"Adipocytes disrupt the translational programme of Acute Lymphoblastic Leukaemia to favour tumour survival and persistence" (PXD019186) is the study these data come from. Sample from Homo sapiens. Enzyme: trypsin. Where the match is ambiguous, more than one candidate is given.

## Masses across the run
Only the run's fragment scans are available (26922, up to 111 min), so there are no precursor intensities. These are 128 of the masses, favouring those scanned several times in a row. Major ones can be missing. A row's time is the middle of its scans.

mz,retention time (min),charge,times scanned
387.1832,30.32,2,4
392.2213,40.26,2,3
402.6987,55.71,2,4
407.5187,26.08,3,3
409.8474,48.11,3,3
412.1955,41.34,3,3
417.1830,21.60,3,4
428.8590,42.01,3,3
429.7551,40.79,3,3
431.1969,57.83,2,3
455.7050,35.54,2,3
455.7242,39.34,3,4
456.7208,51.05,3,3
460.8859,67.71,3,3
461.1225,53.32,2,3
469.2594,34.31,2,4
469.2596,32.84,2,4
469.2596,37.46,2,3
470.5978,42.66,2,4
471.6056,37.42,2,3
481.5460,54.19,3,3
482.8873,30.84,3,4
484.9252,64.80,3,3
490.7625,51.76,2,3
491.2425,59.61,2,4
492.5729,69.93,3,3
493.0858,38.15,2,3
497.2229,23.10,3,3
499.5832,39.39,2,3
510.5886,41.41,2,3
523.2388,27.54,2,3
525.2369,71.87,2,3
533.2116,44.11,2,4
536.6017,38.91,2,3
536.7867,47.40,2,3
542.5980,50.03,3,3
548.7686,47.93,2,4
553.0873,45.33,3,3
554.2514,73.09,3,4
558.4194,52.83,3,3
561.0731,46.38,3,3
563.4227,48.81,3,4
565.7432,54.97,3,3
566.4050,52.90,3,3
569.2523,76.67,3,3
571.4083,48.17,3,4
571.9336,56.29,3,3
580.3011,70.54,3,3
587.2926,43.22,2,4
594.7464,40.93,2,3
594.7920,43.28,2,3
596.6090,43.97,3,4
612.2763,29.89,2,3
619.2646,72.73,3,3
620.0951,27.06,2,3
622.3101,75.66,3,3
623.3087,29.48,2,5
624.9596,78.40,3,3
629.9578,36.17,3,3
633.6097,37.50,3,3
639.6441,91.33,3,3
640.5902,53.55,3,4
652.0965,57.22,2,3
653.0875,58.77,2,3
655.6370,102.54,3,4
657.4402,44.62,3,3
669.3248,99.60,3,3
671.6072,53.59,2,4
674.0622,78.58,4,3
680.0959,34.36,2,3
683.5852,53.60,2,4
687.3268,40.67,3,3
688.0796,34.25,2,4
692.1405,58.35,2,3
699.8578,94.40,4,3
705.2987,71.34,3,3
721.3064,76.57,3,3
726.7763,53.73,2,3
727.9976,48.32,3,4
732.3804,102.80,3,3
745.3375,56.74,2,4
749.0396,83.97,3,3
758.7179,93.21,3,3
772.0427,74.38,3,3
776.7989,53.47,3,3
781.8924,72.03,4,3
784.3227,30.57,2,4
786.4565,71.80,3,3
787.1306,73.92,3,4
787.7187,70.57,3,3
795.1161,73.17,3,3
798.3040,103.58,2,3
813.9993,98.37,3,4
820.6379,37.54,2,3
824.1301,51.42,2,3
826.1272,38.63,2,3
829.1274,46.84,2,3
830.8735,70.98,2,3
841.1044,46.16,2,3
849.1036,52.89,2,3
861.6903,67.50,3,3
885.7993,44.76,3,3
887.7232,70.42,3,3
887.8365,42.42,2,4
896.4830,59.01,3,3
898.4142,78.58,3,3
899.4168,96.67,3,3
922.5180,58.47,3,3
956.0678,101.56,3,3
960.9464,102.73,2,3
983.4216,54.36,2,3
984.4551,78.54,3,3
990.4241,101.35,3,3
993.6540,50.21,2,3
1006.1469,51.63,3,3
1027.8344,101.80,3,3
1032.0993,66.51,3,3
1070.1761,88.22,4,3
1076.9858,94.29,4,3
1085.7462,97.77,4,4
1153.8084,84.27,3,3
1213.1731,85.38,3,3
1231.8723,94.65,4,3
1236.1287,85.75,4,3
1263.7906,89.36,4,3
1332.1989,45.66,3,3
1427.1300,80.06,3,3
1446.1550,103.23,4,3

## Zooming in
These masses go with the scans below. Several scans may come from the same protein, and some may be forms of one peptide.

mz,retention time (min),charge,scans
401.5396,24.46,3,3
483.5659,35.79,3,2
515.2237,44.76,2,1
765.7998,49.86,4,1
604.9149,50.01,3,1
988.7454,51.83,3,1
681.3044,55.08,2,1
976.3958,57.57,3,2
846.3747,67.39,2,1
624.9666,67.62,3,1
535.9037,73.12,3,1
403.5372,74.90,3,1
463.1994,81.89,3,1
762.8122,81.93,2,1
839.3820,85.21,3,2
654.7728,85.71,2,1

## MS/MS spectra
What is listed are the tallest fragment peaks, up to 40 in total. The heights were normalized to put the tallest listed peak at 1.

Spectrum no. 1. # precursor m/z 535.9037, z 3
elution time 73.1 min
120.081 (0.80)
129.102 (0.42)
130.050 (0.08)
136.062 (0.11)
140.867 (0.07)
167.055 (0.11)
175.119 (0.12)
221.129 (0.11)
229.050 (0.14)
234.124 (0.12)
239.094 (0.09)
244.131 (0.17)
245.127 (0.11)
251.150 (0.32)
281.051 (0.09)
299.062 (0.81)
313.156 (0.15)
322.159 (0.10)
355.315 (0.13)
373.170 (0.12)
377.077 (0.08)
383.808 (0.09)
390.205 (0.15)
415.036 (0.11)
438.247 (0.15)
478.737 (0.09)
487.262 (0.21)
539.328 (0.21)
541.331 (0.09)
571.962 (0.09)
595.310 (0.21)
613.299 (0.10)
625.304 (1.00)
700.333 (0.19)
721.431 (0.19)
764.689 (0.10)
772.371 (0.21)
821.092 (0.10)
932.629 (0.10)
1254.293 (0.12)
Assignment: DKEPFTFSS(ph)PASGR
Est. probability: 65%
Not ruled out: DKEPFTFS(ph)SPASGR [20%]
The peaks do not settle the modification site.
From: Transcription initiation factor TFIID subunit 2 (TAF2, Q6P1X5)
Peak annotations (first sequence): y1 at 175.119; y4 at 390.205; y5 at 487.262; b2 at 244.131; b3 at 373.170; y7-H3PO4++ at 322.159; b6-H2O at 700.333; imm. F at 120.081

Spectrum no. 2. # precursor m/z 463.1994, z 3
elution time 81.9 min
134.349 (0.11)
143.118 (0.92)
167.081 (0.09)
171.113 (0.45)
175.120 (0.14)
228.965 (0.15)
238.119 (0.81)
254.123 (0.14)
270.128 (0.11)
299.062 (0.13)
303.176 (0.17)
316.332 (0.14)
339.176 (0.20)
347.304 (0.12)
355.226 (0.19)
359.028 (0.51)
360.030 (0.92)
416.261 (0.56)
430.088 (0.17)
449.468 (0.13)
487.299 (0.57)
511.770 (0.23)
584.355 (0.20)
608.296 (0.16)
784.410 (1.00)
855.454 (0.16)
Assignment: GLS(ph)PAMS(ph)PALQR
Est. probability: 99%
Not ruled out: none in contention
From: Splicing factor ESS-2 homolog (ESS2, Q96DF8)
Peak annotations: y1 at 175.120; y2 at 303.176; y3 at 416.261; y4 at 487.299; y5 at 584.355; b2 at 171.113; y7-H3PO4 at 784.410; y8-H3PO4 at 855.454; a2 at 143.118

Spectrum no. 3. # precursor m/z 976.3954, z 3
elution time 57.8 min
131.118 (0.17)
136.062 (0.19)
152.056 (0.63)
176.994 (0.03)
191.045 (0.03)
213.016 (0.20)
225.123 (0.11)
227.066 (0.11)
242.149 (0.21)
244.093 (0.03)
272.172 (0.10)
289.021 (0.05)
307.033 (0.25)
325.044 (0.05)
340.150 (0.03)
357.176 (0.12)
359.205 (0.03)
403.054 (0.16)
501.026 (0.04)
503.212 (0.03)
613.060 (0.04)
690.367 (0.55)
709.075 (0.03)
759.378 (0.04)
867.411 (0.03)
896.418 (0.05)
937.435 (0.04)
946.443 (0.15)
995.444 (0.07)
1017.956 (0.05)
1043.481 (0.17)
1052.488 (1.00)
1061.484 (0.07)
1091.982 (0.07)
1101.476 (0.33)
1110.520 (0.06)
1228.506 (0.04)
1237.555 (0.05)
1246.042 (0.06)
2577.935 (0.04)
Assignment: LQDS(ph)SDPDTGSEEEGSSRLS(ph)PPHSPR
Est. probability: 25%
Not ruled out: LQDSS(ph)DPDTGSEEEGSSRLS(ph)PPHSPR [20%]; LQDS(ph)SDPDTGSEEEGSS(ph)RLSPPHSPR [10%]; LQDSS(ph)DPDTGSEEEGSS(ph)RLSPPHSPR [10%]
The peaks do not settle the modification site.
From: Rho guanine nucleotide exchange factor 2 (ARHGEF2, Q92974), if the peptide is right
Peak annotations (first sequence): y2 at 272.172; y3 at 359.205; y6 at 690.367; y18++ at 995.444; y20++ at 1101.476; b2 at 242.149; b3 at 357.176; y16-H3PO4++ at 867.411; y18-H3PO4++ at 946.443; y20-H3PO4++ at 1052.488; b2-NH3 at 225.123; b3-NH3 at 340.150; int. QD at 244.093

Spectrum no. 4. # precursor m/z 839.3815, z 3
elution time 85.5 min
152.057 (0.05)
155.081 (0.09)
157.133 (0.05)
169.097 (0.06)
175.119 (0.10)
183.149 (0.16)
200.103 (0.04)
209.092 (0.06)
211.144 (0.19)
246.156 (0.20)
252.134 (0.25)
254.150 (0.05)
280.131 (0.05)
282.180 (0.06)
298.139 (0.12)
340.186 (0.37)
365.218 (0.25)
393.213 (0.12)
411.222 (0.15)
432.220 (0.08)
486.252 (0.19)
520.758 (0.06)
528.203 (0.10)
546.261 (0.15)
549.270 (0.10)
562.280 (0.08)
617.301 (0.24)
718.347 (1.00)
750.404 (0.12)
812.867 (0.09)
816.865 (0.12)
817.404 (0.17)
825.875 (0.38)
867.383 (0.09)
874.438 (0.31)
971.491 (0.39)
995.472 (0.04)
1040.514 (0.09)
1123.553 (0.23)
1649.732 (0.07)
Assignment: EPALPLEPDSGGNTS(ph)PGVTANGEAR
Est. probability: 95%
Not ruled out: none in contention
From: Rho guanine nucleotide exchange factor 2 (ARHGEF2, Q92974)
Peak annotations: y1 at 175.119; y2 at 246.156; y4 at 432.220; y5 at 546.261; y6 at 617.301; y7 at 718.347; y9 at 874.438; y10 at 971.491; y10++ at 486.252; b3 at 298.139; b4 at 411.222; b7 at 750.404; y11-H3PO4 at 1040.514; y11-H3PO4++ at 520.758; b2-H2O at 209.092; b3-H2O at 280.131; b4-H2O at 393.213; int. PG at 155.081; int. PA at 169.097; int. LP-CO at 183.149; int. LP at 211.144; int. PGV at 254.150; int. PAL at 282.180; int. PLE at 340.186; int. PDSGGN at 528.203

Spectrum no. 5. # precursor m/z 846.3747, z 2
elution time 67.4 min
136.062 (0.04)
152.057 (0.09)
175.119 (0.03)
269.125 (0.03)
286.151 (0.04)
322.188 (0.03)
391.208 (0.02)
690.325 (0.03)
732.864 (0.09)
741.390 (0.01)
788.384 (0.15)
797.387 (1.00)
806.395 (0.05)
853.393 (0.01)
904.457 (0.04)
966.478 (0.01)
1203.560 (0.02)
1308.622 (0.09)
Assignment: ERPSSAIYPSDS(ph)FR
Est. probability: 95%
Not ruled out: none in contention
From: Rho guanine nucleotide exchange factor 2 (ARHGEF2, Q92974)
Peak annotations: y1 at 175.119; y2 at 322.188; b2 at 286.151; b7 at 741.390; b8 at 904.457; b11 at 1203.560; y3-H3PO4 at 391.208; y6-H3PO4 at 690.325; y7-H3PO4 at 853.393; y12-H3PO4 at 1308.622; y13-H3PO4++ at 732.864; b2-NH3 at 269.125; precursor-H3PO4++ at 797.387

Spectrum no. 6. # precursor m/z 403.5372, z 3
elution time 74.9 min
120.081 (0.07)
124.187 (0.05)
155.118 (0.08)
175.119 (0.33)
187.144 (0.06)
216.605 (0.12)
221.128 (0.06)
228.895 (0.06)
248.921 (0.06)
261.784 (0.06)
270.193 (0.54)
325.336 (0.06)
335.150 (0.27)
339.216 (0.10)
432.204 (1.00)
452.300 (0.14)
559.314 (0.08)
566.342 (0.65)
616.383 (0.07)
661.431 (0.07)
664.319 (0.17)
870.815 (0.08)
Assignment: RLS(ph)LNLPC(cam)R
Est. probability: 99%
Not ruled out: none in contention
From: GRB2-associated-binding protein 3 (GAB3, Q8WWW8)
Peak annotations: y1 at 175.119; y2 at 335.150; y3 at 432.204; y3++ at 216.605; b2 at 270.193; b5 at 664.319; b3-H3PO4 at 339.216; b4-H3PO4 at 452.300; b5-H3PO4 at 566.342

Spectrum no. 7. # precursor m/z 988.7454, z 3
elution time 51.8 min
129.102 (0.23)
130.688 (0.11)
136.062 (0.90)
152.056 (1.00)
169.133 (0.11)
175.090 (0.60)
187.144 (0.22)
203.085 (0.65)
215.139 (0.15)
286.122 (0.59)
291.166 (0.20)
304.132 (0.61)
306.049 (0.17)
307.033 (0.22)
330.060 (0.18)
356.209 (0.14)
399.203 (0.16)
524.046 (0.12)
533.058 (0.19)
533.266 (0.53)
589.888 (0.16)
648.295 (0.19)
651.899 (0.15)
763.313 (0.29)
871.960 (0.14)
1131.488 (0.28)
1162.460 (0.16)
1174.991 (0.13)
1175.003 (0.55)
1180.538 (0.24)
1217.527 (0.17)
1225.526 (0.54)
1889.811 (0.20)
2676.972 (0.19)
Assignment: MATLTSGGEKPNKDLES(ph)C(cam)SDDDNQGSK
Est. probability: 60%
Not ruled out: MATLTSGGEKPNKDLESC(cam)S(ph)DDDNQGSK [30%]
The peaks do not settle the modification site.
From: G patch domain-containing protein 4 (GPATCH4, Q5T3I0)
Peak annotations (first sequence): y3 at 291.166; y5 at 533.266; y6 at 648.295; y7 at 763.313; b2 at 203.085; b3 at 304.132; y1-H2O at 129.102; y21-H3PO4++ at 1131.488; y22-H3PO4++ at 1175.003; y23-H3PO4++ at 1225.526; b3-H2O at 286.122; b4-H2O at 399.203; a2 at 175.090; int. TL-CO at 187.144; int. TL at 215.139

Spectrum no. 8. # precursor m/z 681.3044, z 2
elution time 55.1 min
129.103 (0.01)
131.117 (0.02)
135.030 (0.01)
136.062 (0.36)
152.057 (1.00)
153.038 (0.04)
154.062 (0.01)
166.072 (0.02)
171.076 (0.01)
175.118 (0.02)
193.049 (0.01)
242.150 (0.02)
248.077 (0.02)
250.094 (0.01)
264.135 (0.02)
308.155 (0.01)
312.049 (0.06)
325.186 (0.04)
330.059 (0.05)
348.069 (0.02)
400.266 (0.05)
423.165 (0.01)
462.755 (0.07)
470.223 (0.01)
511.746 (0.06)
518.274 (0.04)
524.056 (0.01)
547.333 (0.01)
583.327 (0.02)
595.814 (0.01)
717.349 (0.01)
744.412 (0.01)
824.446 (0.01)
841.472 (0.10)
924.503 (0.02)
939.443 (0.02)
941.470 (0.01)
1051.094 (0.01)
Assignment: LQT(ph)PNT(ph)FPKR
Est. probability: 99%
Not ruled out: none in contention
From: Nucleolar and coiled-body phosphoprotein 1 (NOLC1, Q14978)
Peak annotations: y1 at 175.118; y3 at 400.266; y4 at 547.333; y7 at 939.443; y7++ at 470.223; b2 at 242.150; b3 at 423.165; y6-H3PO4 at 744.412; y7-H3PO4 at 841.472; y8-H3PO4++ at 511.746; b3-H3PO4 at 325.186

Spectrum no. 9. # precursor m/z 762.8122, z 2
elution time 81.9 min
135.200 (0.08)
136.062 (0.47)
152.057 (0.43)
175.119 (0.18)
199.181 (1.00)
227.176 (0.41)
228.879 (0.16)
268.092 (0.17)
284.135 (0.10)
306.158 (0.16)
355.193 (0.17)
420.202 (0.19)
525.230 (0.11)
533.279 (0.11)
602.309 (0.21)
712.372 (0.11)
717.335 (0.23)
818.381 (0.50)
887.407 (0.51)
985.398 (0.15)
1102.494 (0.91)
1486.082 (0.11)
Assignment: ILSQS(ph)TDS(ph)LNMR
Est. probability: 75%
Not ruled out: ILS(ph)QSTDS(ph)LNMR [20%]
The peaks do not settle the modification site.
From: Rho guanine nucleotide exchange factor 2 (ARHGEF2, Q92974)
Peak annotations (first sequence): y1 at 175.119; y2 at 306.158; y3 at 420.202; b2 at 227.176; y5-H3PO4 at 602.309; y6-H3PO4 at 717.335; y7-H3PO4 at 818.381; a2 at 199.181

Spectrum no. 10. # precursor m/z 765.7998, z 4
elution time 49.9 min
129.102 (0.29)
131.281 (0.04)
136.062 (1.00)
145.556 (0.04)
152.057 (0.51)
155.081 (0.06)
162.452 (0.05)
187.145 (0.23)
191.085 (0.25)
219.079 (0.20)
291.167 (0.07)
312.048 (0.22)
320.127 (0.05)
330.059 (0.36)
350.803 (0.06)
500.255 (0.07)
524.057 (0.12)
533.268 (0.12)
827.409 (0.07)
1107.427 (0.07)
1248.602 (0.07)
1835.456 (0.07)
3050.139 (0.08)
Assignment: M(ox)ATLTSGGEKPNKDLES(ph)C(cam)S(ph)DDDNQGSK
Est. probability: 15%
Not ruled out: M(ox)ATLTS(ph)GGEKPNKDLESC(cam)S(ph)DDDNQGSK [10%]; M(ox)ATLTS(ph)GGEKPNKDLES(ph)C(cam)SDDDNQGSK [10%]; M(ox)ATLT(ph)SGGEKPNKDLESC(cam)S(ph)DDDNQGSK [10%]
The peaks do not settle the modification site.
From: G patch domain-containing protein 4 (GPATCH4, Q5T3I0), if the peptide is right
Peak annotations (first sequence): y3 at 291.167; y5 at 533.268; b2 at 219.079; b3 at 320.127; y1-H2O at 129.102; b2-CH4SO at 155.081; a2 at 191.085

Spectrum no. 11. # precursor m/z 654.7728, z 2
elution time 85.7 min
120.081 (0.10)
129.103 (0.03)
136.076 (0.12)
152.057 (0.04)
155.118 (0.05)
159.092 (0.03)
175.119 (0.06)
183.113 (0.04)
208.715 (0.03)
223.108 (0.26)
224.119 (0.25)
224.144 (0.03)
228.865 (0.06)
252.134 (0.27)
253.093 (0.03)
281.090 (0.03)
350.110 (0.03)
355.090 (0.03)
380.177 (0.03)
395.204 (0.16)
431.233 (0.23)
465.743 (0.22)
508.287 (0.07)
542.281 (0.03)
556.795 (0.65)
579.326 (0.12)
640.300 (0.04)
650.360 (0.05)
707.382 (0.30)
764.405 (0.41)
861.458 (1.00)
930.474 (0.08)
Assignment: S(ph)LS(ph)PGGAALGYR
Est. probability: 99%
Not ruled out: none in contention
From: RNA-binding protein 15 (RBM15, Q96T37)
Peak annotations: y1 at 175.119; y3 at 395.204; y4 at 508.287; y5 at 579.326; y6 at 650.360; y7 at 707.382; y8 at 764.405; y9 at 861.458; y9++ at 431.233; b2 at 281.090; y10-H3PO4 at 930.474; y10-H3PO4++ at 465.743; b2-H3PO4 at 183.113; b3-H3PO4 at 350.110; a2 at 253.093; imm. Y at 136.076

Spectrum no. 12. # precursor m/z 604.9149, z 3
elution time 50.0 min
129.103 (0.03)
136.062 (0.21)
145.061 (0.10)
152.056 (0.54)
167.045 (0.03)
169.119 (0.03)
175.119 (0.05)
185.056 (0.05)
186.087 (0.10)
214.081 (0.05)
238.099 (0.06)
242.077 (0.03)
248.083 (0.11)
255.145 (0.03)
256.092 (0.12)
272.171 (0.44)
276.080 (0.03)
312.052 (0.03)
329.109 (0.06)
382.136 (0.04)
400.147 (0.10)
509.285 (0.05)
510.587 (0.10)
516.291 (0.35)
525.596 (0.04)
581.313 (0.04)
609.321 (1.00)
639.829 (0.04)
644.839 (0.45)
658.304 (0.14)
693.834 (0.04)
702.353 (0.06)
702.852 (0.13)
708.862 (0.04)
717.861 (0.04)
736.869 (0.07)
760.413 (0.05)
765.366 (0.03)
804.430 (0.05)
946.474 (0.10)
Assignment: SGS(ph)DAGEARPPTPAS(ph)PR
Est. probability: 75%
Not ruled out: S(ph)GSDAGEARPPTPAS(ph)PR [10%]; SGS(ph)DAGEARPPT(ph)PASPR [5%]
The peaks do not settle the modification site.
From: Signal-induced proliferation-associated protein 1 (SIPA1, Q96FS4)
Peak annotations (first sequence): y1 at 175.119; y2 at 272.171; y12++ at 658.304; y13++ at 693.834; b2 at 145.061; y2-NH3 at 255.145; y5-H3PO4 at 509.285; y8-H3PO4 at 804.430; y10-H3PO4++ at 516.291; y12-H3PO4++ at 609.321; y13-H3PO4++ at 644.839; y14-H3PO4++ at 702.353; b3-H3PO4 at 214.081; b4-H3PO4 at 329.109; b5-H3PO4 at 400.147

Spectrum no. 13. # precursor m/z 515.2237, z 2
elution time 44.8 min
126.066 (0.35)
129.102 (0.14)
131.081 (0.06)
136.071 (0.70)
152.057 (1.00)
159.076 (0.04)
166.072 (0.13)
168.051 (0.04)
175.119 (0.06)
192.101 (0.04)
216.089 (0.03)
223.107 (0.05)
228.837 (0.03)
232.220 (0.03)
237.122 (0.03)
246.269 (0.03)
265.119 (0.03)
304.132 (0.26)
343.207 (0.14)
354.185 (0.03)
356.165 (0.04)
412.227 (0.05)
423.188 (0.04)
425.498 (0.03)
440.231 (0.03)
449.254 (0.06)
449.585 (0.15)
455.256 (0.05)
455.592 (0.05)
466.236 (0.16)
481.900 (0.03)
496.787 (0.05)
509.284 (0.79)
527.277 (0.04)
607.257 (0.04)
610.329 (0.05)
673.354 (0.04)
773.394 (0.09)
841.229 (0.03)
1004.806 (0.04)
Assignment: ASYTPS(ph)PAR
Est. probability: 99%
Not ruled out: none in contention
From: Splicing factor ESS-2 homolog (ESS2, Q96DF8)
Peak annotations: y1 at 175.119; y3 at 343.207; y5 at 607.257; y5++ at 304.132; b2 at 159.076; b4 at 423.188; y4-H3PO4 at 412.227; y5-H3PO4 at 509.284; y6-H3PO4 at 610.329; y7-H3PO4 at 773.394; a2 at 131.081; precursor-H3PO4++ at 466.236

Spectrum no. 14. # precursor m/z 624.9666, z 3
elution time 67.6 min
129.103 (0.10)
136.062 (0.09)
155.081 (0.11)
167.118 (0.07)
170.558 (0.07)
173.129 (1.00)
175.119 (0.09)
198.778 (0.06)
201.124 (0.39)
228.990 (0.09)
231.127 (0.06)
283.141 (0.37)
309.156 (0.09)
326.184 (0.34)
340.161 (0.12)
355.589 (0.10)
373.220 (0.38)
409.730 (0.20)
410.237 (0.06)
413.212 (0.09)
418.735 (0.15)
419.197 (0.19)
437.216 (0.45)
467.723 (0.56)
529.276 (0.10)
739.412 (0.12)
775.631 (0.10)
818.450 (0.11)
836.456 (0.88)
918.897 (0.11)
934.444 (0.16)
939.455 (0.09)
Assignment: SLGSASPGPGQPPLSS(ph)PTR
Est. probability: 75%
Not ruled out: SLGSASPGPGQPPLS(ph)SPTR [15%]
The peaks do not settle the modification site.
From: Palmitoyltransferase ZDHHC5 (ZDHHC5, Q9C0B5)
Peak annotations (first sequence): y1 at 175.119; y3 at 373.220; y7++ at 419.197; y8 at 934.444; y8++ at 467.723; b2 at 201.124; b11 at 939.455; y5-H3PO4 at 529.276; y7-H3PO4 at 739.412; y8-H3PO4 at 836.456; y8-H3PO4++ at 418.735; a2 at 173.129; int. PG at 155.081; int. PGQ at 283.141; int. PGPG at 309.156; int. GPGQ at 340.161; int. PGPGQ at 437.216

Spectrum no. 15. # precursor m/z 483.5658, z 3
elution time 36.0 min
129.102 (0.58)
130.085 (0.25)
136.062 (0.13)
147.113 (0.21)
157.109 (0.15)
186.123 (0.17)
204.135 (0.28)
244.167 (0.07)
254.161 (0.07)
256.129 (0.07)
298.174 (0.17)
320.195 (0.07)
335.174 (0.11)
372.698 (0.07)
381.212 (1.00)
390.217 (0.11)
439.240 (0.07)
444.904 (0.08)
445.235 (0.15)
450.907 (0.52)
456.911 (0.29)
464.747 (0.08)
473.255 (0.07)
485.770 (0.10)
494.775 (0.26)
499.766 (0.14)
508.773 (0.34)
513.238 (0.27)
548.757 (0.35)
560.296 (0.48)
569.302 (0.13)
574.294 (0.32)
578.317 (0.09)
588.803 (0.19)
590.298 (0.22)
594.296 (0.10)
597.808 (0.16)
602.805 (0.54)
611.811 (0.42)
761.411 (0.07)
Assignment: RPAGGRPS(ph)PSAMGK
Est. probability: 98%
Not ruled out: none in contention
From: La-related protein 4B (LARP4B, Q92615)
Peak annotations: y1 at 147.113; y2 at 204.135; y3 at 335.174; y6 at 590.298; b2 at 254.161; b5 at 439.240; b6++ at 298.174; y1-H2O at 129.102; y1-NH3 at 130.085; y2-H2O at 186.123; y13-H3PO4++ at 597.808; b6-NH3 at 578.317; b8-H3PO4 at 761.411; b8-H3PO4++ at 381.212; b10-H3PO4++ at 473.255; b10-H2O++ at 513.238; b11-H3PO4++ at 508.773; b11-H2O++ at 548.757; b12-H3PO4++ at 574.294; b13-H3PO4++ at 602.805; precursor-H3PO4+++ at 450.907; int. PSA at 256.129

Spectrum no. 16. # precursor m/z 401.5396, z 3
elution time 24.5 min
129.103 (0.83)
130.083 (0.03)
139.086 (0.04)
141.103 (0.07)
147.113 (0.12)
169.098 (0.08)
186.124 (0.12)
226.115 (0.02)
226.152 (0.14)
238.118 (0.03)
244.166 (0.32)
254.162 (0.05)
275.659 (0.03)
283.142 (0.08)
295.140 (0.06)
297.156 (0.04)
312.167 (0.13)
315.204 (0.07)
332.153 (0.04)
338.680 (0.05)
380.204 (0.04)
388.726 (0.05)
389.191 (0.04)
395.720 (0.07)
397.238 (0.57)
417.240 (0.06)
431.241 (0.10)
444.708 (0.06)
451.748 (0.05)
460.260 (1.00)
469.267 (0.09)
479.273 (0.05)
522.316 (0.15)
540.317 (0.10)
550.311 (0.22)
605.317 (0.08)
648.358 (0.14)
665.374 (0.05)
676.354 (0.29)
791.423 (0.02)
Assignment: GKGS(ph)PRPQAPK
Est. probability: 99%
Not ruled out: none in contention
From: Nucleolar and coiled-body phosphoprotein 1 (NOLC1, Q14978)
Peak annotations: y1 at 147.113; y2 at 244.166; y3 at 315.204; y5 at 540.317; y7++ at 397.238; b2 at 186.124; b6++ at 332.153; b8++ at 444.708; y1-H2O at 129.103; y7-NH3++ at 388.726; y9-H3PO4++ at 460.260; b2-NH3 at 169.098; b4-H3PO4 at 312.167; b8-H3PO4++ at 395.720; b9-H3PO4++ at 431.241; int. PR at 254.162; int. PQA at 297.156; int. PRPQ at 479.273; int. PRPQA at 550.311

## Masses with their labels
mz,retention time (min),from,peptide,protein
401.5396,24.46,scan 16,GKGS(ph)PRPQAPK,NOLC1
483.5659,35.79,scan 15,RPAGGRPS(ph)PSAMGK,LARP4B
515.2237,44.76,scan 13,ASYTPS(ph)PAR,ESS2
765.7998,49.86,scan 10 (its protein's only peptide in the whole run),M(ox)ATLTSGGEKPNKDLES(ph)C(cam)S(ph)DDDNQGSK (only a guess),"GPATCH4, if the peptide is right (rests on one peptide)"
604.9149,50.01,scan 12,SGS(ph)DAGEARPPTPAS(ph)PR (site uncertain),SIPA1
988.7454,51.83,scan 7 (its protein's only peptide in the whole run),MATLTSGGEKPNKDLES(ph)C(cam)SDDDNQGSK (site uncertain),GPATCH4 (rests on one peptide)
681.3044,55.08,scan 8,LQT(ph)PNT(ph)FPKR,NOLC1
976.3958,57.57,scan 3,LQDS(ph)SDPDTGSEEEGSSRLS(ph)PPHSPR (only a guess),"ARHGEF2, if the peptide is right"
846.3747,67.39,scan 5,ERPSSAIYPSDS(ph)FR,ARHGEF2
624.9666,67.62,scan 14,SLGSASPGPGQPPLSS(ph)PTR (site uncertain),ZDHHC5
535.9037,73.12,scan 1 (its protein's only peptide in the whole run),DKEPFTFSS(ph)PASGR (site uncertain),TAF2 (rests on one peptide)
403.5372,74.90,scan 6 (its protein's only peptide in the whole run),RLS(ph)LNLPC(cam)R,GAB3 (rests on one peptide)
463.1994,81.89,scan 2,GLS(ph)PAMS(ph)PALQR,ESS2
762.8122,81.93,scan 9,ILSQS(ph)TDS(ph)LNMR (site uncertain),ARHGEF2
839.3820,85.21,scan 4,EPALPLEPDSGGNTS(ph)PGVTANGEAR,ARHGEF2
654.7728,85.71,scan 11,S(ph)LS(ph)PGGAALGYR,RBM15

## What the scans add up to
- Scans 2 and 13: 2 peptides of Splicing factor ESS-2 homolog (ESS2, Q96DF8). These scans cover residues 389-400 and 416-424 of its 476 residues.
- Scans 4, 5 and 9: 3 peptides of Rho guanine nucleotide exchange factor 2 (ARHGEF2, Q92974). These scans cover residues 118-131, 170-181 and 682-706 of its 986 residues. Scan 3 may belong here too.
- Scans 8 and 16: 2 peptides of Nucleolar and coiled-body phosphoprotein 1 (NOLC1, Q14978). These scans cover residues 535-545 and 605-614 of its 699 residues.